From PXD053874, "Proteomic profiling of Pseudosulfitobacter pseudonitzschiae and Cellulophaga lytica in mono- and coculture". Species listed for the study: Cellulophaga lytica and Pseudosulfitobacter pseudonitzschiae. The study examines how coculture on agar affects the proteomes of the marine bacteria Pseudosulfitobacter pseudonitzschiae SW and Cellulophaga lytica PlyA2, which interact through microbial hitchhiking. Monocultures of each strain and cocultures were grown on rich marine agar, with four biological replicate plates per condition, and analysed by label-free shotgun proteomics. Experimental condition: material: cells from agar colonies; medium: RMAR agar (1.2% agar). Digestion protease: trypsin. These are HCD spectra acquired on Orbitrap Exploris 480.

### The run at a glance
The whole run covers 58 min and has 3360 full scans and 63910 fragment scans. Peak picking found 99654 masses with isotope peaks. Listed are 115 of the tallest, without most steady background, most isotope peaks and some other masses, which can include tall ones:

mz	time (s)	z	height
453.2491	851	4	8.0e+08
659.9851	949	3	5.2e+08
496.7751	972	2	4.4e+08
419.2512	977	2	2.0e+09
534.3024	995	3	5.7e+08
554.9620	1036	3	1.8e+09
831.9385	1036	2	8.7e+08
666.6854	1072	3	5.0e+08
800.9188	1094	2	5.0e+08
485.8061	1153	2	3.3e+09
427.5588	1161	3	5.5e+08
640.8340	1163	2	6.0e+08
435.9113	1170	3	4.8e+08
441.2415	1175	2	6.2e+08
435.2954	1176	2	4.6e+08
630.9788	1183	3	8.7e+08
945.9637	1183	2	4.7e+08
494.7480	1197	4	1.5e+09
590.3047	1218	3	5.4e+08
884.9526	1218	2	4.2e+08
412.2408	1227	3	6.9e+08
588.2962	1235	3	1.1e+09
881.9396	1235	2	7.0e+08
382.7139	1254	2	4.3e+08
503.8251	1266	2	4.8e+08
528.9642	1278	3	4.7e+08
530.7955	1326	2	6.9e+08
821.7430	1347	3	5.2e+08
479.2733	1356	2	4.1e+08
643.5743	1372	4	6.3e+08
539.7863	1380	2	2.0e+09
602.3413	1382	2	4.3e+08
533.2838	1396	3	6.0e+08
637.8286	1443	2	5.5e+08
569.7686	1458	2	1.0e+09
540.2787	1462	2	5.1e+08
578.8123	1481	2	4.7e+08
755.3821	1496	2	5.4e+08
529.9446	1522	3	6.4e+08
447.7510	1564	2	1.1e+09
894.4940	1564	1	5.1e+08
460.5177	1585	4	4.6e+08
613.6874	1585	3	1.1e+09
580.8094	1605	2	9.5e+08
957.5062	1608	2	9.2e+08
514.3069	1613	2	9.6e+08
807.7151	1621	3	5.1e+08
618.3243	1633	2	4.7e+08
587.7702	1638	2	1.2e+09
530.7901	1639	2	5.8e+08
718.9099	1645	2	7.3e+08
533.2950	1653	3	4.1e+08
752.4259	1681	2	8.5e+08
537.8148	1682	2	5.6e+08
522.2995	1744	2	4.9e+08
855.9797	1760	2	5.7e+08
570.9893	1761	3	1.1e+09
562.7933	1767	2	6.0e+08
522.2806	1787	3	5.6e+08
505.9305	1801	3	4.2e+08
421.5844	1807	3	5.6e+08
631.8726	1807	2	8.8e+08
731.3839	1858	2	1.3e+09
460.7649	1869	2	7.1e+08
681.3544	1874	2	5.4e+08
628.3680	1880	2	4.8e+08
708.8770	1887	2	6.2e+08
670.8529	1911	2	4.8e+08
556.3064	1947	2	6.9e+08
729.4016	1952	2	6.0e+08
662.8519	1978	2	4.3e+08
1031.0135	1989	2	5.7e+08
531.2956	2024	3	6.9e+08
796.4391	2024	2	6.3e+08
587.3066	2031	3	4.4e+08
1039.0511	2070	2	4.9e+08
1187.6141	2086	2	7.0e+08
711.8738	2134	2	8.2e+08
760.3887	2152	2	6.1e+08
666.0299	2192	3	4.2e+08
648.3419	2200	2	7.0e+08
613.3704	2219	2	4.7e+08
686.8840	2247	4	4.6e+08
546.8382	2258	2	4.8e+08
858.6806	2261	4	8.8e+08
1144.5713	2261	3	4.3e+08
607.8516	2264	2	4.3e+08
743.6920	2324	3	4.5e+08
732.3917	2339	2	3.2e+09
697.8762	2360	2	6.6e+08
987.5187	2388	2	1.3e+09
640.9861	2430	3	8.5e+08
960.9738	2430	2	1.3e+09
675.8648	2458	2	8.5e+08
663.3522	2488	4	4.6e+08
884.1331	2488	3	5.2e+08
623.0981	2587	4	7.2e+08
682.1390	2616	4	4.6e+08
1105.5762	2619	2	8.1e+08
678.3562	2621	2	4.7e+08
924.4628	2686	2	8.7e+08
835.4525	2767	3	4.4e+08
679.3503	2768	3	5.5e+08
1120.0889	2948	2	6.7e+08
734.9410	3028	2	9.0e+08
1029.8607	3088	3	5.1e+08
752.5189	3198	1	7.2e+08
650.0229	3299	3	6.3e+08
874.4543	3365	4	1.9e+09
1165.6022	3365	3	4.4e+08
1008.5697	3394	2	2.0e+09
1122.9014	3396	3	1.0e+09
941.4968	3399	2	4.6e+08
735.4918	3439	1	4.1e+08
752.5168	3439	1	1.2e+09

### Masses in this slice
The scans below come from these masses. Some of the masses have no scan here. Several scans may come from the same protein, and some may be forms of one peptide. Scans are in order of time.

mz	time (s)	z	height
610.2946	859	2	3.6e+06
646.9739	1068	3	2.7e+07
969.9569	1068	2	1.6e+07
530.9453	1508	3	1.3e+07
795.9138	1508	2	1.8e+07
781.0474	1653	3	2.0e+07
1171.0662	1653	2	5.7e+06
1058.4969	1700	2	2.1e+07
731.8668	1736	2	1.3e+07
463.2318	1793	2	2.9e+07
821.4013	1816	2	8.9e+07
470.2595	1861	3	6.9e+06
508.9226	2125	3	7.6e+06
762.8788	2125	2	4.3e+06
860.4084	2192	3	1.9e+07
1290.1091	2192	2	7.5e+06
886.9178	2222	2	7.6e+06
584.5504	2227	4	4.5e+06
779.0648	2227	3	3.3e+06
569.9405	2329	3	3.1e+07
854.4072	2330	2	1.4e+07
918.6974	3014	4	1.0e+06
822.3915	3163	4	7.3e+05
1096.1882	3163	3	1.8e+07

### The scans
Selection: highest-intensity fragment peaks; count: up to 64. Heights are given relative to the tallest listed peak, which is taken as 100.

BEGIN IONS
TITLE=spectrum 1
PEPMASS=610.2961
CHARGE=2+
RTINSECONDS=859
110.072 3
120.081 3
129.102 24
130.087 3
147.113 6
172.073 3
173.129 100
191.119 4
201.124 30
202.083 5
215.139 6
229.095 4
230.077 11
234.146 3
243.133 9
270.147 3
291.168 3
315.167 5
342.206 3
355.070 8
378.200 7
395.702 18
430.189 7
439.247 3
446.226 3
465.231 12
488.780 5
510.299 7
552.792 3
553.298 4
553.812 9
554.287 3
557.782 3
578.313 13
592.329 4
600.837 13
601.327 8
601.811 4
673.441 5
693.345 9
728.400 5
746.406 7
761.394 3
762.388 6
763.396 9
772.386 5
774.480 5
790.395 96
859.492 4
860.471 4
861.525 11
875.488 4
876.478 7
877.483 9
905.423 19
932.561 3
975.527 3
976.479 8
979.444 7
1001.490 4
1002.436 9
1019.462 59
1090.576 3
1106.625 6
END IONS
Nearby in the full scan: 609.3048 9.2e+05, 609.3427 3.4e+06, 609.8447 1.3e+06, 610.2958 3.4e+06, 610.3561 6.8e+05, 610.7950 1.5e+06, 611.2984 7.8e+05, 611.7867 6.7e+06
Peak annotations: y1 +K = 147.113; y2 +S = 234.146; y3 +G = 291.168; y4 +S = 378.200; y5 +S = 465.231; y6 +L = 578.313; y7 +D = 693.345; y8 +P = 790.395; y8++ = 395.702; y9 +D = 905.423; y10 +N = 1019.462; b2 +SI = 201.124; b3 +N = 315.167; b4 +D = 430.189; y1-H2O = 129.102; y1-NH3 = 130.087; y8-H2O = 772.386; y10-NH3 = 1002.436; a2 = 173.129; ND-CO internal = 202.083; ND internal = 230.077
Top hit: SINDPDLSSGSK, 99%
From: TonB-dependent receptor (Celly_1047, F0RES1)

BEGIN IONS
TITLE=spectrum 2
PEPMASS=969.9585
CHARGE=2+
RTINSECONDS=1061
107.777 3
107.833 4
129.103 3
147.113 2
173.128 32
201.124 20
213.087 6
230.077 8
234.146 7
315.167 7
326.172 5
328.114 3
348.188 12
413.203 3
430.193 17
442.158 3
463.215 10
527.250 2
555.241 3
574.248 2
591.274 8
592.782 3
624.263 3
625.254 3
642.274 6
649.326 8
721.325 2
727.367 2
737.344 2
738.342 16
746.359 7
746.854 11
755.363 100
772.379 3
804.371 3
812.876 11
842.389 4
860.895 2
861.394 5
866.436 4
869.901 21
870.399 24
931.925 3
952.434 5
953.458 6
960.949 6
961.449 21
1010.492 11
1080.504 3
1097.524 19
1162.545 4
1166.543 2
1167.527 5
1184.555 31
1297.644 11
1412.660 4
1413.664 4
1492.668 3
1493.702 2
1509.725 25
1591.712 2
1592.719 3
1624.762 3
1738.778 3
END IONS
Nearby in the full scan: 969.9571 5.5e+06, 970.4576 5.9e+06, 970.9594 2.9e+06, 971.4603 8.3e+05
Compared with scan 1, this peptide measures about 719.32 Da heavier. The peaks in common include that scan's b2, b3, b4, y1 and y2. Shifted by that mass: scan 1's y3 to 1010.492 (y9 here), y4 to 1097.524 (y10 here), y5 to 1184.555 (y11 here), y6 to 1297.644 (y12 here), y7 to 1412.660 (y13 here).
Peak annotations: y1 +K = 147.113; y2 +S = 234.146; y3 +N = 348.188; y4 +D = 463.215; y5 +Q = 591.274; y6 +F = 738.342; y7 +K = 866.436; y9 +GS = 1010.492; y10 +S = 1097.524; y11 +S = 1184.555; y11++ = 592.782; y12 +L = 1297.644; y12++ = 649.326; y13 +D = 1412.660; y14 +P = 1509.725; y15 +D = 1624.762; y15++ = 812.876; y16 +N = 1738.778; y16++ = 869.901; b2 +SI = 201.124; b3 +N = 315.167; b4 +D = 430.193; b5 +P = 527.250; b6 +D = 642.274; b7 +L = 755.363; b8 +S = 842.389; b15 = 1591.712; y1-H2O = 129.103; y5-NH3 = 574.248; y10-NH3 = 1080.504; y11-H2O = 1166.543; y11-NH3 = 1167.527; y14-H2O++ = 746.359; y14-NH3++ = 746.854; y15-NH3++ = 804.371; y16-H2O++ = 860.895; y16-NH3++ = 861.394; b6-H2O = 624.263; b6-NH3 = 625.254; b7-H2O = 737.344; a2 = 173.128; a7 = 727.367; precursor-H2O++ = 960.949; precursor-NH3++ = 961.449; DP internal = 213.087; ND internal = 230.077; PDL internal = 326.172; DPD internal = 328.114; PDLS internal = 413.203; NDPD internal = 442.158; y16++ iso1 = 870.399; y13 iso1 = 1413.664; b15 iso1 = 1592.719
Top hit: SINDPDLSSGSKFQDNSK, 99%
From: TonB-dependent receptor (Celly_1047, F0RES1)

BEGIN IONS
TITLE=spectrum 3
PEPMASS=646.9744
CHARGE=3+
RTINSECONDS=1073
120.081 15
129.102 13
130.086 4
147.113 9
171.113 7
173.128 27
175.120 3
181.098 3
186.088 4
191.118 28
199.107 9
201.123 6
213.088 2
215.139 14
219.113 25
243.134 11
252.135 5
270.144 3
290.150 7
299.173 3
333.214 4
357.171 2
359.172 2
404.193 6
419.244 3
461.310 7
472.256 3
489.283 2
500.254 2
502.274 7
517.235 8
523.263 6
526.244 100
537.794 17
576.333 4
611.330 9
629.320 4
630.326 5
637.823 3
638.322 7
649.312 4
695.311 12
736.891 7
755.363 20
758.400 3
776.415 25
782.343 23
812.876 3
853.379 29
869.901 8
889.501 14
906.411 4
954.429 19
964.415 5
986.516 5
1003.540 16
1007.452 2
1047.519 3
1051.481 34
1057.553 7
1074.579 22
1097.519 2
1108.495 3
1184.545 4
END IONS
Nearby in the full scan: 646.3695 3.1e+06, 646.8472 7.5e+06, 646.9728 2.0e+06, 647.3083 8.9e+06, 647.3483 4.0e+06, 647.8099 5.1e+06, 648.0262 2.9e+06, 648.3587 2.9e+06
The same neutral mass as scan 2, at another charge and at about the same time. Shared peaks include scan 2's b2, b7, y1, y10, y11, y12++, y15++ and y16++.
Peak annotations: y1 +K = 147.113; y10 = 1097.519; y11 +S = 1184.545; y12++ +L = 649.312; y15++ +DPD = 812.876; y16++ +N = 869.901; b2 +SI = 201.123; b7 = 755.363; b16++ = 853.379; y1-H2O = 129.102; y1-NH3 = 130.086; a2 = 173.128; imm. F = 120.081
Top hit: SINDPDLSSGSKFQDNSK, 90%
From: TonB-dependent receptor (Celly_1047, F0RES1)
Likely interfering peptide: AFANLEADKSVK/2 at m/z 646.85, with b2 = 219.113; b3 = 290.150; y3 = 333.214; b4 = 404.193; y4 = 461.310; y5 = 576.333; y7 = 776.415; y8 = 889.501; y9 = 1003.540; y10 = 1074.579

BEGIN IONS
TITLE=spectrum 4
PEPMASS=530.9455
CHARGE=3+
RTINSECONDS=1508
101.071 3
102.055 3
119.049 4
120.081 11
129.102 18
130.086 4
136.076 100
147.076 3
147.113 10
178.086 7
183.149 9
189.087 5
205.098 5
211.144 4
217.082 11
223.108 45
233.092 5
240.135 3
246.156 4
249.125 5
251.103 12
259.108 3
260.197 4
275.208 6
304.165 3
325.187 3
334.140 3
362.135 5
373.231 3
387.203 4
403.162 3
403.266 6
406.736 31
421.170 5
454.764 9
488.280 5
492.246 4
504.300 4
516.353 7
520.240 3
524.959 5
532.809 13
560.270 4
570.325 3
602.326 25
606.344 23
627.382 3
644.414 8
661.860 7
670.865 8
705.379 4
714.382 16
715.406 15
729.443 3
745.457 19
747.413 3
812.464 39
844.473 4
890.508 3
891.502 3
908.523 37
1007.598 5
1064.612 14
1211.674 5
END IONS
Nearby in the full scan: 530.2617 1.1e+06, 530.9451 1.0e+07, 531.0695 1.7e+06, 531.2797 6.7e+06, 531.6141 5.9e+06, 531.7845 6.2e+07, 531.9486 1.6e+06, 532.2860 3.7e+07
Peak annotations: y1 +K = 147.113; y2 +K = 275.208; y3 +Q = 403.266; y4 +I = 516.353; y5 +Q = 644.414; y6 +T = 745.457; y6++ = 373.231; y7 +Y = 908.523; y7++ = 454.764; y8 +V = 1007.598; y8++ = 504.300; y9 +G = 1064.612; y9++ = 532.809; y10 +F = 1211.674; y10++ = 606.344; y11++ +E = 670.865; y12++ +S = 714.382; b2 +YS = 251.103; y1-H2O = 129.102; y1-NH3 = 130.086; y5-NH3 = 627.382; y7-H2O = 890.508; y7-NH3 = 891.502; y11-H2O++ = 661.860; y12-H2O++ = 705.379; b2-H2O = 233.092; b3-H2O = 362.135; a2 = 223.108; SE-CO internal = 189.087; FG internal = 205.098; SE internal = 217.082; FGV internal = 304.165; EFG internal = 334.140; SEFG internal = 421.170; VYTQ internal = 492.246; imm. Q = 101.071; imm. E = 102.055; imm. F = 120.081; imm. Y = 136.076
Top hit: YSEFGVYTQIQKK, 99%
From: TonB-dependent receptor (Celly_1047, F0RES1)

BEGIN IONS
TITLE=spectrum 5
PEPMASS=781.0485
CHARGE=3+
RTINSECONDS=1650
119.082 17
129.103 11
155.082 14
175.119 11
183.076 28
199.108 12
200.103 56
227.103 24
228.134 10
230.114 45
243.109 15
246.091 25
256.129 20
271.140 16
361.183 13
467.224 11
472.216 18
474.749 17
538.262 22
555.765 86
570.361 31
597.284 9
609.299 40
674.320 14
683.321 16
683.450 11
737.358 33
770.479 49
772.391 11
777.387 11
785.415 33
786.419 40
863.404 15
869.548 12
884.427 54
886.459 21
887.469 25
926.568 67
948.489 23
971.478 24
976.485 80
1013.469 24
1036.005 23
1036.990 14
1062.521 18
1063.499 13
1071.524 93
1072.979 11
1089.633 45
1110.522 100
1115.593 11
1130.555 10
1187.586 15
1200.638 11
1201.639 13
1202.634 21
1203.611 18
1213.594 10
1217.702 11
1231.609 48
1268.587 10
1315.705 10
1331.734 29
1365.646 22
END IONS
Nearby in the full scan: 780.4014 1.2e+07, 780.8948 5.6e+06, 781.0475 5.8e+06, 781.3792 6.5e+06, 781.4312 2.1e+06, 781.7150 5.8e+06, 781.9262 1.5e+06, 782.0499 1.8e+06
Peak annotations: y1 +R = 175.119; y3 +YE = 467.224; y4 +A = 538.262; y5 +A = 609.299; y6 +Q = 737.358; y7 +F = 884.427; y8 +E = 1013.469; y9 +P = 1110.522; y9++ = 555.765; y11 +GT = 1268.587; y12 +P = 1365.646; y12++ = 683.321; y17++ = 971.478; y18++ +E = 1036.005; y19++ +A = 1071.524; b2 +AQ = 200.103; b3 +A = 271.140; b8 = 863.404; b9 +L = 976.485; b11 +PG = 1130.555; b12 +T = 1231.609; y10-H2O++ = 597.284; y12-H2O++ = 674.320; y19-H2O++ = 1062.521; b2-NH3 = 183.076; b12-H2O = 1213.594; a9 = 948.489; a12 = 1203.611; PG internal = 155.082; TP internal = 199.108; PE internal = 227.103; PGT internal = 256.129
Top hit: AQAESGRYLPGTPEFQAAYER, 99%
From: TonB-dependent receptor (Celly_1047, F0RES1)

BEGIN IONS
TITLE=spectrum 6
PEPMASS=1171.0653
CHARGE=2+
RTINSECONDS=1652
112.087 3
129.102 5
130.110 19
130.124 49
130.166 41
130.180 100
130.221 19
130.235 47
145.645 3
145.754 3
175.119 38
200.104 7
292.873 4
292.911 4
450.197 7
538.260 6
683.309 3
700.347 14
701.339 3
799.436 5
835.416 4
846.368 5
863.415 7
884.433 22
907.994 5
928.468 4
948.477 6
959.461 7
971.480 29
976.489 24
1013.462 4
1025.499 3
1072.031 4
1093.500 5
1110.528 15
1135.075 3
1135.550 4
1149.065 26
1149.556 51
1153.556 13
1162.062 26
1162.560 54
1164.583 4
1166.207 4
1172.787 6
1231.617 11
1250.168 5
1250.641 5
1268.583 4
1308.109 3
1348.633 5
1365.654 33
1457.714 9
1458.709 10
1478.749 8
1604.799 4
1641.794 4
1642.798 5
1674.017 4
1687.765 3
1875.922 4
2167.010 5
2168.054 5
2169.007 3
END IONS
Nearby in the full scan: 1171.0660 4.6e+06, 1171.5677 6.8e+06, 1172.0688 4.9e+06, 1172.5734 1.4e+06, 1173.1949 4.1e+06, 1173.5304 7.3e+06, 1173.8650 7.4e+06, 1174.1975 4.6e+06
Same neutral mass as scan 5, at another charge and at about the same time. The peaks in common include scan 5's y1, y4, y7, y8, y9, y11, y12 and y17++.
Peak annotations: y1 +R = 175.119; y4 +AYE = 538.260; y7 +FQA = 884.433; y8 +E = 1013.462; y9 +P = 1110.528; y11 +GT = 1268.583; y12 +P = 1365.654; y13 +L = 1478.749; y14 +Y = 1641.794; y17++ +SGR = 971.480; y20++ +QAE = 1135.550; b2 +AQ = 200.104; b7 = 700.347; b8 +Y = 863.415; b9 +L = 976.489; b12 +PGT = 1231.617; b14 +PE = 1457.714; b15 +F = 1604.799; b20 = 2167.010; y3-NH3 = 450.197; y9-NH3 = 1093.500; y12-NH3 = 1348.633; b7-NH3 = 683.309; b8-NH3 = 846.368; b9-NH3 = 959.461; precursor-H2O++ = 1162.062; precursor-NH3++ = 1162.560; imm. R-NH3 = 112.087; b14 iso1 = 1458.709; y14 iso1 = 1642.798
Top hit: AQAESGRYLPGTPEFQAAYER, 99%
From: TonB-dependent receptor (Celly_1047, F0RES1)

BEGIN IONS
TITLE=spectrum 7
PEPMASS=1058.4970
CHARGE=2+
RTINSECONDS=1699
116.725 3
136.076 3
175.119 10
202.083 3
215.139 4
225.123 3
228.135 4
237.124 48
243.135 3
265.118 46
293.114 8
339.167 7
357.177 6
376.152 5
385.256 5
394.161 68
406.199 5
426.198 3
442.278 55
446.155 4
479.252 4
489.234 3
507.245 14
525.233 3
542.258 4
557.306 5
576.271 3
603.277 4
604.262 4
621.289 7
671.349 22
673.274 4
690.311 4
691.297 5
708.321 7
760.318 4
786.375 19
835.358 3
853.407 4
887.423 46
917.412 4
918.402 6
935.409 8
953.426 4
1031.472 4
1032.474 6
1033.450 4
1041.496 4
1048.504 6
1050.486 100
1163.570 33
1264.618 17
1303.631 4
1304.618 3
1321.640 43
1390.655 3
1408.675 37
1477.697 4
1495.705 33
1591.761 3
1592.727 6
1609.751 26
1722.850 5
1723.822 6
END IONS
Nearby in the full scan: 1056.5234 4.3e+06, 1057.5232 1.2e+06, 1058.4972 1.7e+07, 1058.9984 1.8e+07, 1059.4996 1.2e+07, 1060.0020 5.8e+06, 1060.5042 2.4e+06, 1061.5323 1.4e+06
Peak annotations: y1 +R = 175.119; y3 +PI = 385.256; y4 +G = 442.278; y5 +D = 557.306; y6 +N = 671.349; y7 +D = 786.375; y8 +T = 887.423; y9 +Y = 1050.486; y10 +I = 1163.570; y11 +T = 1264.618; y12 +G = 1321.640; y13 +S = 1408.675; y14 +S = 1495.705; y15 +N = 1609.751; b2 +TY = 265.118; b3 +E = 394.161; b4 +L = 507.245; b5 +N = 621.289; b6 +S = 708.321; b9 +SGT = 953.426; y9-H2O = 1032.474; y12-H2O = 1303.631; y12-NH3 = 1304.618; y13-H2O = 1390.655; y14-H2O = 1477.697; y15-NH3 = 1592.727; y16-NH3++ = 853.407; b3-H2O = 376.152; b4-H2O = 489.234; b5-H2O = 603.277; b5-NH3 = 604.262; b6-H2O = 690.311; b6-NH3 = 691.297; b9-H2O = 935.409; b10-H2O = 1048.504; a2 = 237.124; a4 = 479.252; NS internal = 202.083; TI internal = 215.139; EL-H2O internal = 225.123; LN internal = 228.135; EL internal = 243.135; YE internal = 293.114; ELN-H2O internal = 339.167; ELN internal = 357.177; YEL internal = 406.199; TDND internal = 446.155; imm. Y = 136.076
Top hit: TYELNSSGTIYTDNDGPIR, 99%
From: TonB-dependent receptor (Celly_1047, F0RES1)

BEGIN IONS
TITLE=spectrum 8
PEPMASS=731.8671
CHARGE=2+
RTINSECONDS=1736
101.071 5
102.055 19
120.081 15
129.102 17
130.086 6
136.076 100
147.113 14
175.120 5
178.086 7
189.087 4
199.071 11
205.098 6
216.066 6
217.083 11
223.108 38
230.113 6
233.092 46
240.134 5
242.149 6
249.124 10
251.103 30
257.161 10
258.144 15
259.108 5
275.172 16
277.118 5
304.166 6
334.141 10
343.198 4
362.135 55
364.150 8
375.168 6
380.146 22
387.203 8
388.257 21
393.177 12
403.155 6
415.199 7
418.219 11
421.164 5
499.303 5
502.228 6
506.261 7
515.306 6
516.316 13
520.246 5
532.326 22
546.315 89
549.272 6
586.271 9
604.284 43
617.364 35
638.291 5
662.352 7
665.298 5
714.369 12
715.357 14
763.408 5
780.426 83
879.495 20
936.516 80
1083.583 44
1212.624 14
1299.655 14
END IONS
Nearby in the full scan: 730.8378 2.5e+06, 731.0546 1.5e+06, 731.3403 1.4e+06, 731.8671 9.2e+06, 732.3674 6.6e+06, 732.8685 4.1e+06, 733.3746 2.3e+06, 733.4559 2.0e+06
Against scan 4, this peptide measures about 128.10 Da lighter. The peaks in common include scan 4's b2 and y1. Moved by the same mass: that scan's y3 to 275.172 (y2 here), y4 to 388.257 (y3 here), y5 to 516.316 (y4 here), y6 to 617.364 (y5 here), y7 to 780.426 (y6 here).
Peak annotations: y1 +K = 147.113; y2 +Q = 275.172; y3 +I = 388.257; y4 +Q = 516.316; y5 +T = 617.364; y6 +Y = 780.426; y7 +V = 879.495; y8 +G = 936.516; y9 +F = 1083.583; y10 +E = 1212.624; y11 +S = 1299.655; b2 +YS = 251.103; b3 +E = 380.146; y1-H2O = 129.102; y1-NH3 = 130.086; y2-H2O = 257.161; y2-NH3 = 258.144; b2-H2O = 233.092; b3-H2O = 362.135; b6-H2O = 665.298; a2 = 223.108; SE-CO internal = 189.087; SE-H2O internal = 199.071; FG internal = 205.098; SE internal = 217.083; TQ internal = 230.113; QI internal = 242.149; EF-CO internal = 249.124; EF-H2O internal = 259.108; EF internal = 277.118; FGV internal = 304.166; EFG internal = 334.141; TQI internal = 343.198; SEF internal = 364.150; YTQ-H2O internal = 375.168; YTQ internal = 393.177; YTQI internal = 506.261; imm. Q = 101.071; imm. E = 102.055; imm. F = 120.081; imm. Y = 136.076
Top hit: YSEFGVYTQIQK, 99%
From: TonB-dependent receptor (Celly_1047, F0RES1)

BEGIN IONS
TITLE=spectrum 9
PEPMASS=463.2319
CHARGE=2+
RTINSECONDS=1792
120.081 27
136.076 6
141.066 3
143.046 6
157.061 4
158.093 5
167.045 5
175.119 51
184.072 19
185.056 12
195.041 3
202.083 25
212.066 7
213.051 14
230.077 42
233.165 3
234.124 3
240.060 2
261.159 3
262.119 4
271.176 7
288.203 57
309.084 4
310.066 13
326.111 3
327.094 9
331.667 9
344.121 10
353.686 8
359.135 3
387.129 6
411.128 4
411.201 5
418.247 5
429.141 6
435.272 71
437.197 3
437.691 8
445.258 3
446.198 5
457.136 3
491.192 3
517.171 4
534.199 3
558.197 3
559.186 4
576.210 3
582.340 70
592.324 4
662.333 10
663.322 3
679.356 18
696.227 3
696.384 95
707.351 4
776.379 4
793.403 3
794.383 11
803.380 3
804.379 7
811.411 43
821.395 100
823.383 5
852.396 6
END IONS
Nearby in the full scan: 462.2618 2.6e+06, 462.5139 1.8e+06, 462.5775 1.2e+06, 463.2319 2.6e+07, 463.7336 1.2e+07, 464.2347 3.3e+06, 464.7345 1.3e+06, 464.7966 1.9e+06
Peak annotations: y1 +R = 175.119; y2 +L = 288.203; y3 +F = 435.272; y4 +F = 582.340; y5 +N = 696.384; y6 +D = 811.411; b2 +ND = 230.077; b3 +N = 344.121; b4 +F = 491.192; y1-NH3 = 158.093; y2-NH3 = 271.176; y3-NH3 = 418.247; y5-NH3 = 679.356; y6-H2O = 793.403; y6-NH3 = 794.383; b2-H2O = 212.066; b2-NH3 = 213.051; b3-H2O = 326.111; b3-NH3 = 327.094; a2 = 202.083; FL-CO internal = 233.165; NF-CO internal = 234.124; FL internal = 261.159; NF internal = 262.119; imm. F = 120.081
Top hit: NDNFFLR, 99%
From: TonB-dependent receptor (Celly_1047, F0RES1)

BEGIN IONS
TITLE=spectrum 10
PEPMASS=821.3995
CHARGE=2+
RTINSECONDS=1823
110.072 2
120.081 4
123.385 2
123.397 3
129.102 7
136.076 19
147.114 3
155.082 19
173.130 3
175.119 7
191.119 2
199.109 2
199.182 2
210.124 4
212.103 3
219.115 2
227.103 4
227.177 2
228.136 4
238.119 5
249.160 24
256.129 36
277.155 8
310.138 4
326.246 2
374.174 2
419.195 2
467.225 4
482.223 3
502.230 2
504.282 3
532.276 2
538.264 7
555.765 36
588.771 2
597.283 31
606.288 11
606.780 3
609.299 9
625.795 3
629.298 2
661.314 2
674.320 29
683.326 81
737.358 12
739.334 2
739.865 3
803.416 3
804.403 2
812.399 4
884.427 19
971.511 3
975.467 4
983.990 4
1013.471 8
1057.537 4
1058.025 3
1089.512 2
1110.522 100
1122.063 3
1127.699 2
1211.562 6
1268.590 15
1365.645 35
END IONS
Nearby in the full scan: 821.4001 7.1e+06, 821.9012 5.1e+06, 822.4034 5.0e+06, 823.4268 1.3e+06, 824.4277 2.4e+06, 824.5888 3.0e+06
Relative to scan 6, the neutral mass is about 699.33 Da lighter. Shared peaks include that scan's y1, y4, y7, y8, y9, y11 and y12. Moved by the same mass: that scan's b9 to 277.155 (b2 here), b12 to 532.276 (b5 here).
Peak annotations: y1 +R = 175.119; y3 +YE = 467.225; y4 +A = 538.264; y5 +A = 609.299; y6 +Q = 737.358; y7 +F = 884.427; y8 +E = 1013.471; y9 +P = 1110.522; y9++ = 555.765; y10 +T = 1211.562; y10++ = 606.288; y11 +G = 1268.590; y12 +P = 1365.645; y12++ = 683.326; y13++ +L = 739.865; b2 +YL = 277.155; b5 +PGT = 532.276; y10-H2O++ = 597.283; y11-H2O++ = 625.795; y12-H2O++ = 674.320; a2 = 249.160; a5 = 504.282; precursor-H2O++ = 812.399; PG internal = 155.082; TP internal = 199.109; PE internal = 227.103; PGT-H2O internal = 238.119; PGT internal = 256.129; PGTPE internal = 482.223; PEFQ internal = 502.230; imm. F = 120.081; imm. Y = 136.076
Top hit: YLPGTPEFQAAYER, 99%
From: TonB-dependent receptor (Celly_1047, F0RES1)

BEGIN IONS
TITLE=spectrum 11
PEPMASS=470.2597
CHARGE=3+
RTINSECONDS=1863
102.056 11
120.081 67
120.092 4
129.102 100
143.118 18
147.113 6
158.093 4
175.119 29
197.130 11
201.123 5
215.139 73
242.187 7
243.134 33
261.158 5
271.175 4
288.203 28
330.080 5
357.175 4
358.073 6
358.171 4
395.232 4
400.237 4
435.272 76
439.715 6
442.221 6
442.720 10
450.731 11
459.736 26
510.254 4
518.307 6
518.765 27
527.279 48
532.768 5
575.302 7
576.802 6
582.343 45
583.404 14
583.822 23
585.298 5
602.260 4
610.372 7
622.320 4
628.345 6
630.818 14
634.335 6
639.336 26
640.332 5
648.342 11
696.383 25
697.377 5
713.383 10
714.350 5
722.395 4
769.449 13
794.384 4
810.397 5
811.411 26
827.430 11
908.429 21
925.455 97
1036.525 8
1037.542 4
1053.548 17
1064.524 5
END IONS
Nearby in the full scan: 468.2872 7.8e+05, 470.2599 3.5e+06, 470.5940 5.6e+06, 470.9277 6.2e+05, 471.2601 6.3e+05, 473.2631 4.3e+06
Relative to scan 9, this peptide measures about 483.31 Da heavier. The peaks in common include that scan's y1, y2, y3, y4, y5 and y6. Shifted by that mass: scan 9's b2 to 713.383 (b6 here), b3 to 827.430 (b7 here).
Peak annotations: y1 +R = 175.119; y2 +L = 288.203; y3 +F = 435.272; y4 +F = 582.343; y5 +N = 696.383; y6 +D = 811.411; y7 +N = 925.455; y8 +K = 1053.548; y8++ = 527.279; y9++ +I = 583.822; y10++ +E = 648.342; b2 +LE = 243.134; b6 = 713.383; b7 +N = 827.430; y1-NH3 = 158.093; y2-NH3 = 271.175; y6-NH3 = 794.384; y7-NH3 = 908.429; y8-NH3 = 1036.525; y8-NH3++ = 518.765; y9-NH3++ = 575.302; y10-H2O++ = 639.336; b7-NH3 = 810.397; a2 = 215.139; IK internal = 242.187; FL internal = 261.158; KND internal = 358.171; imm. E = 102.056; imm. F = 120.081
Top hit: LEIKNDNFFLR, 99%
From: TonB-dependent receptor (Celly_1047, F0RES1)

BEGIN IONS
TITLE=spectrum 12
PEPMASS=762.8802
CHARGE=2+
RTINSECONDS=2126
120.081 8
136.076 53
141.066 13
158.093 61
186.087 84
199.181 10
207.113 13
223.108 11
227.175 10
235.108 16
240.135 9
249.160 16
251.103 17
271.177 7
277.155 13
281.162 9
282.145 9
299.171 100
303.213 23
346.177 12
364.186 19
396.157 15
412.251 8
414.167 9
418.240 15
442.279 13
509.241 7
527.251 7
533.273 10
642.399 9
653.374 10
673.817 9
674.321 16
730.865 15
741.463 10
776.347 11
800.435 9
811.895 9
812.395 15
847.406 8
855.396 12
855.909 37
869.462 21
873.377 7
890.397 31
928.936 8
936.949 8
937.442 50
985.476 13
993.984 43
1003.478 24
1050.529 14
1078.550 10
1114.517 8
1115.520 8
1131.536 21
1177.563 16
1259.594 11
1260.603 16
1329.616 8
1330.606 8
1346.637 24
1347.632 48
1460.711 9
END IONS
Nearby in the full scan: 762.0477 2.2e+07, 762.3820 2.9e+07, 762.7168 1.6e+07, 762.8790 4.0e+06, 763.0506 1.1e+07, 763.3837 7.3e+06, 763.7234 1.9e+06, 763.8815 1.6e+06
Peak annotations: y5 = 653.374; y6 +F = 800.435; y9 +DDF = 1177.563; b2 +YA = 235.108; b8 = 985.476; a2 = 207.113; imm. F = 120.081; imm. Y = 136.076
Top hit: YAIDDFFLQQHK, 90%
From: TonB-dependent receptor (Celly_1047, F0RES1)
Likely interfering peptide: NAILYSYLSQQLNNEDDRK/3 at m/z 762.05, with b2 = 186.087; b3 = 299.171; y2 = 303.213; y3 = 418.240; y7 = 890.397; y8 = 1003.478; y9 = 1131.536; y10 = 1259.594; y11 = 1346.637

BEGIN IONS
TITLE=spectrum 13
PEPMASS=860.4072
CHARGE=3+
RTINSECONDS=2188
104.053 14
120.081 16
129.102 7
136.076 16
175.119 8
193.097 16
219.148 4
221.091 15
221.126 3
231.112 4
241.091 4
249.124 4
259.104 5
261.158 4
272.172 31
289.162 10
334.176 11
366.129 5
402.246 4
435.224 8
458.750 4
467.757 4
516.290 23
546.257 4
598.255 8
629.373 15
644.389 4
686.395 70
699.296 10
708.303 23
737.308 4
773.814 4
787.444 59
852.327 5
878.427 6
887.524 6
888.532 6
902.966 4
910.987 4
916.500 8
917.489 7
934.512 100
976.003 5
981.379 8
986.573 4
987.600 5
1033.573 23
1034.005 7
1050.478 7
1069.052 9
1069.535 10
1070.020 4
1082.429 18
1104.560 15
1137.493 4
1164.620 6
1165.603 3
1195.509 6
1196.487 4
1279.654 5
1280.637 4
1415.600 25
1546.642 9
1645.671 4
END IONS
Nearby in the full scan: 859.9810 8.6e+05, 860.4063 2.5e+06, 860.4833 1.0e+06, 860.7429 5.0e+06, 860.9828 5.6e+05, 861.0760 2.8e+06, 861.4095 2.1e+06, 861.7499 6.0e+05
Peak annotations: y1 +R = 175.119; y2 +N = 289.162; y3 +I = 402.246; y4 +N = 516.290; y5 +I = 629.373; y6 +G = 686.395; y7 +T = 787.444; y8 +F = 934.512; y8++ = 467.757; y9 +V = 1033.573; y10 +M = 1164.620; y11 +D = 1279.654; b2 +GY = 221.091; b3 +L = 334.176; b4 +T = 435.224; b8 = 878.427; b10 +GD = 1050.478; b13 +SYD = 1415.600; b13++ = 708.303; b14 +M = 1546.642; y8-H2O = 916.500; y8-NH3 = 917.489; y8-H2O++ = 458.750; b5-H2O = 546.257; b13-H2O++ = 699.296; a2 = 193.097; FT-H2O internal = 231.112; FT internal = 249.124; DSY internal = 366.129; imm. M = 104.053; imm. F = 120.081; imm. Y = 136.076
Top hit: GYLTEDKAGDSYDMVFTGININR, 99%
From: TonB-dependent receptor (Celly_1047, F0RES1)

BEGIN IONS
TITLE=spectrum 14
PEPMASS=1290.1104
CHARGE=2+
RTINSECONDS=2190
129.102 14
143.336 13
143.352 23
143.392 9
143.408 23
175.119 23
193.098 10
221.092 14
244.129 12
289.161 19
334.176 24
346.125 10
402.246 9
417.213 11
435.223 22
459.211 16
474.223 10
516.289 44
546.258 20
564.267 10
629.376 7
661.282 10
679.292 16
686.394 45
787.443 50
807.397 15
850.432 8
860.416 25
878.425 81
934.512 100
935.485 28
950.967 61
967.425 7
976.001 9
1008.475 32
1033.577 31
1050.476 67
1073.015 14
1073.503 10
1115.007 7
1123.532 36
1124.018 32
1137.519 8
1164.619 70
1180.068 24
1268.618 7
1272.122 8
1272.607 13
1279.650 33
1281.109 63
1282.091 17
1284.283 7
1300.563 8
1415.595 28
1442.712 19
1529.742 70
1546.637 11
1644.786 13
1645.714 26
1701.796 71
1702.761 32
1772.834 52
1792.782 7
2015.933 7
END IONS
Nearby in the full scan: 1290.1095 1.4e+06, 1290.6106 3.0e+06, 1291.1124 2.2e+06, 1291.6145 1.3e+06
Same neutral mass as scan 13, in a different charge state and at about the same time. Recurring here: scan 13's y4, y5, y6, y7, y8, y9, y10 and y11.
Peak annotations: y1 +R = 175.119; y2 +N = 289.161; y3 +I = 402.246; y4 +N = 516.289; y5 +I = 629.376; y6 +G = 686.394; y7 +T = 787.443; y8 +F = 934.512; y9 +V = 1033.577; y10 +M = 1164.619; y11 +D = 1279.650; y12 +Y = 1442.712; y13 +S = 1529.742; y14 +D = 1644.786; y15 +G = 1701.796; y16 +A = 1772.834; y17++ +K = 950.967; y18 +D = 2015.933; y18++ = 1008.475; y20++ +TE = 1123.532; y21++ +L = 1180.068; b2 +GY = 221.092; b3 +L = 334.176; b4 +T = 435.223; b5 +E = 564.267; b6 +D = 679.292; b7 +K = 807.397; b8 +A = 878.425; b10 +GD = 1050.476; b11 +S = 1137.519; b12 +Y = 1300.563; b13 +D = 1415.595; b14 +M = 1546.637; b15 +V = 1645.714; b16 +F = 1792.782; y20-NH3++ = 1115.007; b4-H2O = 417.213; b5-H2O = 546.258; b6-H2O = 661.282; b8-H2O = 860.416; b18-NH3++ = 967.425; a2 = 193.098; a8 = 850.432; precursor-H2O++ = 1281.109; DK internal = 244.129; TED internal = 346.125; LTED internal = 459.211; TEDK internal = 474.223
Top hit: GYLTEDKAGDSYDMVFTGININR, 99%
From: TonB-dependent receptor (Celly_1047, F0RES1)

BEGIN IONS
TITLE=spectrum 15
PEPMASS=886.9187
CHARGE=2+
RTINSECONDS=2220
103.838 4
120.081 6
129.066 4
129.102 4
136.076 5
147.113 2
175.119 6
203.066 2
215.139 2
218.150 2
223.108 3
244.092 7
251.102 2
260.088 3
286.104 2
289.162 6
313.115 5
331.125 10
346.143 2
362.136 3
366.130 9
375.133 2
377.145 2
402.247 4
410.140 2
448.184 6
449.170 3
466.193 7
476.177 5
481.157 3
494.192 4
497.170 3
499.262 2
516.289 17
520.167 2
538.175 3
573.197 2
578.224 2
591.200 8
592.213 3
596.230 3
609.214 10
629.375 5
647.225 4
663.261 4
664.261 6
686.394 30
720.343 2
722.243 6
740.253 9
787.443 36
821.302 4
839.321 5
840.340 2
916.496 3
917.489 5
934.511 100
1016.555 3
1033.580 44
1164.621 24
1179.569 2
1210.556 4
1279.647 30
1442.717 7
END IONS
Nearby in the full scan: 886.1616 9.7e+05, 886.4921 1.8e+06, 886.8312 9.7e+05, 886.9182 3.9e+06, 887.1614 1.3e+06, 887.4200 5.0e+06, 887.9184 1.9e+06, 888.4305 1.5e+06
Relative to scan 13, the neutral mass is about 806.38 Da lighter. Shared peaks include scan 13's y4, y5, y6, y7, y8, y9, y10 and y11. Moved by the same mass: that scan's b13 to 609.214 (b6 here), b14 to 740.253 (b7 here).
Peak annotations: y1 +R = 175.119; y2 +N = 289.162; y3 +I = 402.247; y4 +N = 516.289; y5 +I = 629.375; y6 +G = 686.394; y7 +T = 787.443; y8 +F = 934.511; y9 +V = 1033.580; y10 +M = 1164.621; y11 +D = 1279.647; y12 +Y = 1442.717; b2 +AG = 129.066; b3 +D = 244.092; b4 +S = 331.125; b5 +Y = 494.192; b6 +D = 609.214; b7 +M = 740.253; b8 +V = 839.321; y4-NH3 = 499.262; y8-H2O = 916.496; y8-NH3 = 917.489; y9-NH3 = 1016.555; b4-H2O = 313.115; b5-H2O = 476.177; b6-H2O = 591.200; b7-H2O = 722.243; a5 = 466.193; DS internal = 203.066; SY-CO internal = 223.108; SY internal = 251.102; GDS internal = 260.088; DMV internal = 346.143; DSY internal = 366.130; YDM internal = 410.140; DSYD internal = 481.157; SYDM internal = 497.170; imm. F = 120.081; imm. Y = 136.076
Top hit: AGDSYDMVFTGININR, 99%
From: TonB-dependent receptor (Celly_1047, F0RES1)

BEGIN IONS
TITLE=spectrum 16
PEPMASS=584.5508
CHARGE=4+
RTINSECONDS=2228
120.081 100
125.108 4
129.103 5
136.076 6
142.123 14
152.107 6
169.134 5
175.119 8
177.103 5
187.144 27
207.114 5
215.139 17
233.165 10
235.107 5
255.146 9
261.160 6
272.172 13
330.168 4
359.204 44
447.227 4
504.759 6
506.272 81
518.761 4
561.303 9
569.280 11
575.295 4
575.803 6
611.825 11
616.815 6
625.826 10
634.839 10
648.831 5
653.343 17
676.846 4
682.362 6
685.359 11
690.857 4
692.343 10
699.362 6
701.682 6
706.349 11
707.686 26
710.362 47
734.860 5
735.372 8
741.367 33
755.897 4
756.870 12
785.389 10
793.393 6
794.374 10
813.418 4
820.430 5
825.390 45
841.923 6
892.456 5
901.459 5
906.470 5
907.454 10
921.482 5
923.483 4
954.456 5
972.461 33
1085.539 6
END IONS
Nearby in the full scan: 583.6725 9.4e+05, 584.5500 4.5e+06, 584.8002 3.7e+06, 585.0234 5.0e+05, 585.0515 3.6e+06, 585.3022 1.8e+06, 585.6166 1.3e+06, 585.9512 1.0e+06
Peak annotations: y1 +R = 175.119; y2 +P = 272.172; y3 +S = 359.204; y4 +F = 506.272; y5 +F = 653.343; y6 +G = 710.362; y7 +D = 825.390; y8 +F = 972.461; y9 +L = 1085.539; y18+++ = 707.686; y19+++ +T = 741.367; b2 +LT = 215.139; b8 = 906.470; b10++ +KS = 561.303; b11++ +E = 625.826; b12++ +L = 682.362; b13++ +F = 755.897; b14++ +D = 813.418; b15++ +G = 841.923; y2-NH3 = 255.146; y8-H2O = 954.456; y12-H2O++ = 706.349; b11-H2O++ = 616.815; a2 = 187.144; FS-CO internal = 207.114; LF-CO internal = 233.165; FS internal = 235.107; LF internal = 261.160; SEL internal = 330.168; imm. F = 120.081; imm. Y = 136.076
Top hit: LTGSLRYDKSELFDGFFSPR, 99%
From: TonB-dependent receptor (Celly_1047, F0RES1)

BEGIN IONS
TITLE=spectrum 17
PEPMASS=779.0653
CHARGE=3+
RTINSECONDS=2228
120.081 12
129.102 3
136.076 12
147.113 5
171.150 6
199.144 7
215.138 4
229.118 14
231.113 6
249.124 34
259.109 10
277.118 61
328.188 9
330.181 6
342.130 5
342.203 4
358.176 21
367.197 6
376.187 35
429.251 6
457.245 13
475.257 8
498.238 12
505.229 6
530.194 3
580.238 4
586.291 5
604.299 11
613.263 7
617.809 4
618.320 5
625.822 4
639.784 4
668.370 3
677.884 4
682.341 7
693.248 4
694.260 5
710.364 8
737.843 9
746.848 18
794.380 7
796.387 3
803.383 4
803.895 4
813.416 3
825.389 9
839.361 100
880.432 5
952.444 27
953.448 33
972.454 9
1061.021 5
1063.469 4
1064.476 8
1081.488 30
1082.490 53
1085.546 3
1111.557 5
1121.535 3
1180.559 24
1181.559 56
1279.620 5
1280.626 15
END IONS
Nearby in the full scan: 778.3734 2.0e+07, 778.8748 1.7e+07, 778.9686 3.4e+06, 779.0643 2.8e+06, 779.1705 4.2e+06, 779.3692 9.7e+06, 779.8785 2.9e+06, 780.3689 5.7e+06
Same neutral mass as scan 16, at another charge and at about the same time. The peaks in common include that scan's b2, b11++, b14++, y6, y7, y8 and y9.
Peak annotations: y6 = 710.364; y7 +D = 825.389; y8 +F = 972.454; y9 +L = 1085.546; y18++ = 1061.021; y19++ +T = 1111.557; b2 +LT = 215.138; b11++ = 625.822; b14++ +LFD = 813.416; imm. F = 120.081; imm. Y = 136.076
Top hit: LTGSLRYDKSELFDGFFSPR, 90%
From: TonB-dependent receptor (Celly_1047, F0RES1)
Likely interfering peptide: EFVVEIPEDMGYK/2 at m/z 778.37, with y1 = 147.113; b2 = 277.118; y3 = 367.197; b3 = 376.187; b4 = 475.257; y4 = 498.238; b5 = 604.299; y5 = 613.263; y7 = 839.361; y8 = 952.444; y9 = 1081.488; y10 = 1180.559; y11 = 1279.620

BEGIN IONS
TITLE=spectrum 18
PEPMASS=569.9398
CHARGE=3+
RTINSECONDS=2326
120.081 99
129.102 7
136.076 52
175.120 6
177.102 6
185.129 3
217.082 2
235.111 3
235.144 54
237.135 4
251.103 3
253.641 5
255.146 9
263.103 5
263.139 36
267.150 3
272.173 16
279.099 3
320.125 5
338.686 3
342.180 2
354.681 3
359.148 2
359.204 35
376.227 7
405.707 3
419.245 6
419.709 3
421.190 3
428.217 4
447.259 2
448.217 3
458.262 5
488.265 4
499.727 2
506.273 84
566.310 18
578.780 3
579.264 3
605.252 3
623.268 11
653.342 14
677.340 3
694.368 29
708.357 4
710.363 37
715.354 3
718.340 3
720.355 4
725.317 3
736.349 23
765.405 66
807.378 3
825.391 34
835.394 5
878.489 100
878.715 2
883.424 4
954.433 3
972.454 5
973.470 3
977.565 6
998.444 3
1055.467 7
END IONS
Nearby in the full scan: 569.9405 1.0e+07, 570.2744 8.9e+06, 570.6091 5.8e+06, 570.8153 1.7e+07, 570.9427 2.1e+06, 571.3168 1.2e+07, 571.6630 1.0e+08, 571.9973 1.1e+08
Relative to scan 17, this peptide measures about 627.38 Da lighter. The peaks in common include scan 17's y6, y7 and y8. Shifted by that mass, divided by the ion's charge: scan 17's b14++ to 499.727 (b8++ here).
Peak annotations: y1 +R = 175.120; y2 +P = 272.173; y3 +S = 359.204; y4 +F = 506.273; y4++ = 253.641; y5 +F = 653.342; y6 +G = 710.363; y7 +D = 825.391; y8 +F = 972.454; y12++ = 715.354; b2 +YD = 279.099; b5 +KSE = 623.268; b6 +L = 736.349; b7 +F = 883.424; b8 +D = 998.444; b8++ = 499.727; b9 +G = 1055.467; y2-NH3 = 255.146; y3-NH3 = 342.180; y4-H2O = 488.265; y7-H2O = 807.378; y8-H2O = 954.433; b5-H2O = 605.252; b6-H2O = 718.340; a2 = 251.103; a6 = 708.357; SE internal = 217.082; FD internal = 263.103; FDG internal = 320.125; KSEL internal = 458.262; imm. F = 120.081; imm. Y = 136.076
Top hit: YDKSELFDGFFSPR, 99%
From: TonB-dependent receptor (Celly_1047, F0RES1)

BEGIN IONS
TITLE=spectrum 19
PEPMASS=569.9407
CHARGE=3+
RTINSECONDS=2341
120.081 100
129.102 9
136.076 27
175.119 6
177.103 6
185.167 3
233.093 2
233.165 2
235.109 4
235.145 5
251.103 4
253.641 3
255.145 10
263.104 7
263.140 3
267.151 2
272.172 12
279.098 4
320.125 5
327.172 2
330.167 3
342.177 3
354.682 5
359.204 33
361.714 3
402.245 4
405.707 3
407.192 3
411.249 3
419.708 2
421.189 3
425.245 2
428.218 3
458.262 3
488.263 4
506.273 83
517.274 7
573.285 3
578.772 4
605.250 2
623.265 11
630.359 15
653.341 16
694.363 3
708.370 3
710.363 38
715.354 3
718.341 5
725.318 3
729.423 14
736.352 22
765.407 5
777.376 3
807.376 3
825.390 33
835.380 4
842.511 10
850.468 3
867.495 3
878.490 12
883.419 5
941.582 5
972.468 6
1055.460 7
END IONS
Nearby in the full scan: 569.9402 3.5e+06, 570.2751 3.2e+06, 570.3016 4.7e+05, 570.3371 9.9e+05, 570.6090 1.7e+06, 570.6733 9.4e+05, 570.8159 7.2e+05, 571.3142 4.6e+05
Same precursor as scan 18 and at about the same time. The peaks in common include that scan's y2, y3, y4, y4++, y5, y6, y7 and y12++.
Peak annotations: y1 +R = 175.119; y2 +P = 272.172; y3 +S = 359.204; y4 +F = 506.273; y4++ = 253.641; y5 +F = 653.341; y5++ = 327.172; y6 +G = 710.363; y7 +D = 825.390; y12++ = 715.354; b2 +YD = 279.098; b3 +K = 407.192; b5 +SE = 623.265; b6 +L = 736.352; b7 +F = 883.419; b9 +DG = 1055.460; y2-NH3 = 255.145; y3-NH3 = 342.177; y4-H2O = 488.263; y7-H2O = 807.376; b6-H2O = 718.341; a2 = 251.103; FS internal = 235.109; FD internal = 263.104; FDG internal = 320.125; SEL internal = 330.167; KSEL internal = 458.262; imm. F = 120.081; imm. Y = 136.076
Top hit: YDKSELFDGFFSPR, 99%
From: TonB-dependent receptor (Celly_1047, F0RES1)

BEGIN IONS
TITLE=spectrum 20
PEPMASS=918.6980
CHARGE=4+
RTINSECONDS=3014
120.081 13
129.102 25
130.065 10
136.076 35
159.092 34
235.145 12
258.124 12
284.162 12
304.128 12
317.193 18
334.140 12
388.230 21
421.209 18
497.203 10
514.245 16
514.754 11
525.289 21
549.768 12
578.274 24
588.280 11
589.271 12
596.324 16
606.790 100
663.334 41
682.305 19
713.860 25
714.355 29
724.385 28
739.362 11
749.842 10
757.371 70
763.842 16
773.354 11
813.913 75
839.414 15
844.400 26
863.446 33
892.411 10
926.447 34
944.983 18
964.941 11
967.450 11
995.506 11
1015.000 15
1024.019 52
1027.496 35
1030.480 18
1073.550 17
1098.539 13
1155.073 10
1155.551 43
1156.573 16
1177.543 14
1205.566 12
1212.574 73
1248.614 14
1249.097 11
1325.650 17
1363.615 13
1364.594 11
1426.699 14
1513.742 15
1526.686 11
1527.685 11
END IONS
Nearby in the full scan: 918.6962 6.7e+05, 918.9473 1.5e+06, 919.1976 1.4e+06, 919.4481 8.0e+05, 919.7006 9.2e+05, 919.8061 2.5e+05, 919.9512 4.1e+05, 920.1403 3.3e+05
Peak annotations: y3 +AAR = 317.193; y4 +A = 388.230; y5 +H = 525.289; y6 +A = 596.324; y7 +Q = 724.385; y8 +D = 839.414; y9 +S = 926.447; y10 +T = 1027.496; y10++ = 514.245; y11 +A = 1098.539; y11++ = 549.768; y12 +G = 1155.551; y12++ = 578.274; y13 +G = 1212.574; y13++ = 606.790; y14 +L = 1325.650; y14++ = 663.334; y15 +T = 1426.699; y15++ = 713.860; y16 +S = 1513.742; y16++ = 757.371; y17++ +L = 813.913; y18++ +V = 863.446; y19++ +Y = 944.983; y20++ +T = 995.506; y21++ +G = 1024.019; y22++ +V = 1073.550; y23++ +Y = 1155.073; b2 +AW = 258.124; b5 +KSD = 588.280; b7 +QQ = 844.400; b8 +W = 1030.480; b9 +F = 1177.543; b9++ = 589.271; b11 +GE = 1363.615; b11++ = 682.305; b12 +Y = 1526.686; b12++ = 763.842; b15++ +VGT = 892.411; y21-H2O++ = 1015.000; b16-H2O++ = 964.941; FGE internal = 334.140; YVGT internal = 421.209; FGEY internal = 497.203; imm. F = 120.081; imm. Y = 136.076; imm. W = 159.092; y15++ iso1 = 714.355; b12 iso1 = 1527.685
Top hit: AWKSDQQWFGEYVGTYVLSTLGGATSDQAHAAAR, 99%
From: TonB-dependent receptor (Celly_1047, F0RES1)

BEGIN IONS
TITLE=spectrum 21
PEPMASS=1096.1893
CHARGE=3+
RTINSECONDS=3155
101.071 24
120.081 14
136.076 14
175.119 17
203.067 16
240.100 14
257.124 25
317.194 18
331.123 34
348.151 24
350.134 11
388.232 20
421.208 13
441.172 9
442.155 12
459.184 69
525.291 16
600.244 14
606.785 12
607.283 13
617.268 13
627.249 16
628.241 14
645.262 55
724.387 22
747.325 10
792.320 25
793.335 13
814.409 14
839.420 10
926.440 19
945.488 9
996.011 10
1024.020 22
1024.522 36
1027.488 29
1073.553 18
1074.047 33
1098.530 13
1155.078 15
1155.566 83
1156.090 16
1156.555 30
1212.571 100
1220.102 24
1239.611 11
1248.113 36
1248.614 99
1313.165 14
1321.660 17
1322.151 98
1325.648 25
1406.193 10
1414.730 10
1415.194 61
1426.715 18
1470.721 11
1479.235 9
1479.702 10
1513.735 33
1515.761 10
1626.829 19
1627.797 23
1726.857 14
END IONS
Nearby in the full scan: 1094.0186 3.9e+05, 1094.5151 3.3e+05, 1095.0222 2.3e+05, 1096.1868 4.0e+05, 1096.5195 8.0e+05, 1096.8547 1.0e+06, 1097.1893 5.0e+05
Relative to scan 20, this peptide measures about 385.22 Da lighter. Shared peaks include scan 20's y13, y13++, y14, y15, y16, y21++, y22++ and y23++. Moved by the same mass: that scan's b5 to 203.067 (b2 here), b7 to 459.184 (b4 here), b8 to 645.262 (b5 here), b9 to 792.320 (b6 here).
Peak annotations: y1 +R = 175.119; y3 +AA = 317.194; y4 +A = 388.232; y5 +H = 525.291; y7 +QA = 724.387; y8 +D = 839.420; y9 +S = 926.440; y10 +T = 1027.488; y11 +A = 1098.530; y12 +G = 1155.566; y13 +G = 1212.571; y13++ = 606.785; y14 +L = 1325.648; y15 +T = 1426.715; y16 +S = 1513.735; y17 +L = 1626.829; y21++ = 1024.020; y22++ +V = 1073.553; y23++ +Y = 1155.078; y25++ +GE = 1248.113; y26++ +F = 1321.660; b2 +SD = 203.067; b3 +Q = 331.123; b4 +Q = 459.184; b5 +W = 645.262; b6 +F = 792.320; y25-NH3++ = 1239.611; y27-NH3++ = 1406.193; b4-H2O = 441.172; b4-NH3 = 442.155; b5-H2O = 627.249; b5-NH3 = 628.241; a5 = 617.268; QQ internal = 257.124; GEY internal = 350.134; YVGT internal = 421.208; imm. Q = 101.071; imm. F = 120.081; imm. Y = 136.076; y13++ iso1 = 607.283; y21++ iso1 = 1024.522; y22++ iso1 = 1074.047; y25++ iso1 = 1248.614
Top hit: SDQQWFGEYVGTYVLSTLGGATSDQAHAAAR, 99%
From: TonB-dependent receptor (Celly_1047, F0RES1)

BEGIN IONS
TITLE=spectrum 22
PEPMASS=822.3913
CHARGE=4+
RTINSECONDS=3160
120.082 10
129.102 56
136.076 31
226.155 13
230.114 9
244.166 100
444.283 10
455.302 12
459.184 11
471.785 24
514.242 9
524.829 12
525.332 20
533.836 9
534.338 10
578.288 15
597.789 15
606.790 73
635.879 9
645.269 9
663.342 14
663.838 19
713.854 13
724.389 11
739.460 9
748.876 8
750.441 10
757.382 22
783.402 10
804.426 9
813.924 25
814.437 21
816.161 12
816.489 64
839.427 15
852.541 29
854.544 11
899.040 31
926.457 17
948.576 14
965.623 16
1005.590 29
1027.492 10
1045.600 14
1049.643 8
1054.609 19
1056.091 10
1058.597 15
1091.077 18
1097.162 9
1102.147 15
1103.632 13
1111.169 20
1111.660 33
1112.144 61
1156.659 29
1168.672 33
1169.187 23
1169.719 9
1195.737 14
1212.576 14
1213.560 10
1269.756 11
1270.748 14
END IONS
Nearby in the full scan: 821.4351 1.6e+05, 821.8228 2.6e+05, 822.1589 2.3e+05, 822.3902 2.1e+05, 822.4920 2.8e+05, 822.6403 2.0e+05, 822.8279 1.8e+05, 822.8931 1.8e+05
The same neutral mass as scan 21, at another charge and at about the same time. The peaks in common include scan 21's b4, b5, y7, y8, y9, y10, y13 and y13++.
Peak annotations: y7 = 724.389; y8 +D = 839.427; y9 +S = 926.457; y10 +T = 1027.492; y10++ = 514.242; y12++ +GA = 578.288; y13 +G = 1212.576; y13++ = 606.790; y14++ +L = 663.342; y15++ +T = 713.854; y16++ +S = 757.382; y17++ +L = 813.924; b4 = 459.184; b5 +W = 645.269; y13-H2O++ = 597.789; y16-NH3++ = 748.876; GAT internal = 230.114; imm. F = 120.082; imm. Y = 136.076; y14++ iso1 = 663.838
Top hit: SDQQWFGEYVGTYVLSTLGGATSDQAHAAAR, 90%
From: TonB-dependent receptor (Celly_1047, F0RES1)
Likely interfering peptide: KLNVNVALLTQIVDKELQSLPK/3 at m/z 821.83, with y2 = 244.166; y4 = 444.283; b4 = 455.302; b8 = 852.541; b9 = 965.623; y11 = 1269.756

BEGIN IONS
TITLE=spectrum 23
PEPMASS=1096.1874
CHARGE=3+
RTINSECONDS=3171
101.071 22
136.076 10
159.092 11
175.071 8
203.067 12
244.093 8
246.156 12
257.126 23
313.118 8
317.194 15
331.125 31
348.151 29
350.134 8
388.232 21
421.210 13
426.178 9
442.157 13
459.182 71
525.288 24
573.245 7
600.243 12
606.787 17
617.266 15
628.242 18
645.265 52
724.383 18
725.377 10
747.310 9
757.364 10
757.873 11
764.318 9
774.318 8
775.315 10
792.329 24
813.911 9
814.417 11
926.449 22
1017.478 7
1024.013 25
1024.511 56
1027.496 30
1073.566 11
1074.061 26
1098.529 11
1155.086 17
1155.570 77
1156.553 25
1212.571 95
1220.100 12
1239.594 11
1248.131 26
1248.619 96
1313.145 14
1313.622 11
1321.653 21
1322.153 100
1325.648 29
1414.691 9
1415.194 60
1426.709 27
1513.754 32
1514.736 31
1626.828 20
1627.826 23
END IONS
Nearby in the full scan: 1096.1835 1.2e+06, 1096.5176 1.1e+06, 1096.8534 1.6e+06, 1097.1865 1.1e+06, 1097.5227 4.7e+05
The same neutral mass as scan 22, in a different charge state and at about the same time. Recurring here: scan 22's b5, y7, y9, y10, y13, y13++, y16++ and y17++.
Peak annotations: y2 +AR = 246.156; y3 +A = 317.194; y4 +A = 388.232; y5 +H = 525.288; y7 +QA = 724.383; y9 +SD = 926.449; y10 +T = 1027.496; y11 +A = 1098.529; y12 +G = 1155.570; y13 +G = 1212.571; y13++ = 606.787; y14 +L = 1325.648; y15 +T = 1426.709; y16 +S = 1513.754; y16++ = 757.364; y17 +L = 1626.828; y17++ = 813.911; y21++ = 1024.013; y22++ +V = 1073.566; y23++ +Y = 1155.086; y25++ +GE = 1248.131; y26++ +F = 1321.653; y27++ +W = 1414.691; b2 +SD = 203.067; b3 +Q = 331.125; b4 +Q = 459.182; b5 +W = 645.265; b6 +F = 792.329; y25-NH3++ = 1239.594; y26-NH3++ = 1313.145; b3-H2O = 313.118; b4-NH3 = 442.157; b5-NH3 = 628.242; b6-H2O = 774.318; b6-NH3 = 775.315; a2 = 175.071; a5 = 617.266; DQ internal = 244.093; QQ internal = 257.126; GEY internal = 350.134; YVGT internal = 421.210; imm. Q = 101.071; imm. Y = 136.076; imm. W = 159.092; y17++ iso1 = 814.417; y21++ iso1 = 1024.511; y22++ iso1 = 1074.061; y17 iso1 = 1627.826
Top hit: SDQQWFGEYVGTYVLSTLGGATSDQAHAAAR, 99%
From: TonB-dependent receptor (Celly_1047, F0RES1)

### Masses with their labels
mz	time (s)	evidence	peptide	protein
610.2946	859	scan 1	SINDPDLSSGSK	TonB-dependent receptor (F0RES1)
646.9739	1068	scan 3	SINDPDLSSGSKFQDNSK	TonB-dependent receptor (F0RES1)
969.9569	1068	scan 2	SINDPDLSSGSKFQDNSK	TonB-dependent receptor (F0RES1)
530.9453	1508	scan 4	YSEFGVYTQIQKK	TonB-dependent receptor (F0RES1)
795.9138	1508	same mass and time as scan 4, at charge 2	YSEFGVYTQIQKK	TonB-dependent receptor (F0RES1)
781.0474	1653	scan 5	AQAESGRYLPGTPEFQAAYER	TonB-dependent receptor (F0RES1)
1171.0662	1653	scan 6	AQAESGRYLPGTPEFQAAYER	TonB-dependent receptor (F0RES1)
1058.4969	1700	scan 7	TYELNSSGTIYTDNDGPIR	TonB-dependent receptor (F0RES1)
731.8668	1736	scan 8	YSEFGVYTQIQK	TonB-dependent receptor (F0RES1)
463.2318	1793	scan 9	NDNFFLR	TonB-dependent receptor (F0RES1)
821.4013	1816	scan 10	YLPGTPEFQAAYER	TonB-dependent receptor (F0RES1)
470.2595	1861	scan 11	LEIKNDNFFLR	TonB-dependent receptor (F0RES1)
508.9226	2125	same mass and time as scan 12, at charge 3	YAIDDFFLQQHK	TonB-dependent receptor (F0RES1)
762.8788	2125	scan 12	YAIDDFFLQQHK	TonB-dependent receptor (F0RES1)
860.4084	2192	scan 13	GYLTEDKAGDSYDMVFTGININR	TonB-dependent receptor (F0RES1)
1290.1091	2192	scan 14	GYLTEDKAGDSYDMVFTGININR	TonB-dependent receptor (F0RES1)
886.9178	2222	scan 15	AGDSYDMVFTGININR	TonB-dependent receptor (F0RES1)
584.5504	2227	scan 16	LTGSLRYDKSELFDGFFSPR	TonB-dependent receptor (F0RES1)
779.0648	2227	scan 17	LTGSLRYDKSELFDGFFSPR	TonB-dependent receptor (F0RES1)
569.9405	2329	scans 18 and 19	YDKSELFDGFFSPR	TonB-dependent receptor (F0RES1)
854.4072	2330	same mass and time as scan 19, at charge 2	YDKSELFDGFFSPR	TonB-dependent receptor (F0RES1)
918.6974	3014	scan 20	AWKSDQQWFGEYVGTYVLSTLGGATSDQAHAAAR	TonB-dependent receptor (F0RES1)
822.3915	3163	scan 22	SDQQWFGEYVGTYVLSTLGGATSDQAHAAAR	TonB-dependent receptor (F0RES1)
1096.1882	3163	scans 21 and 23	SDQQWFGEYVGTYVLSTLGGATSDQAHAAAR	TonB-dependent receptor (F0RES1)

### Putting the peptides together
- Scans 1, 2, 3, 4, 5, 6, 7, 8, 9, 10, 11, 12, 13, 14, 15, 16, 17, 18, 19, 20, 21, 22 and 23: 16 peptides of TonB-dependent receptor (Celly_1047, F0RES1). These scans cover residues 406-524, 551-582 and 590-609 of its 934 residues.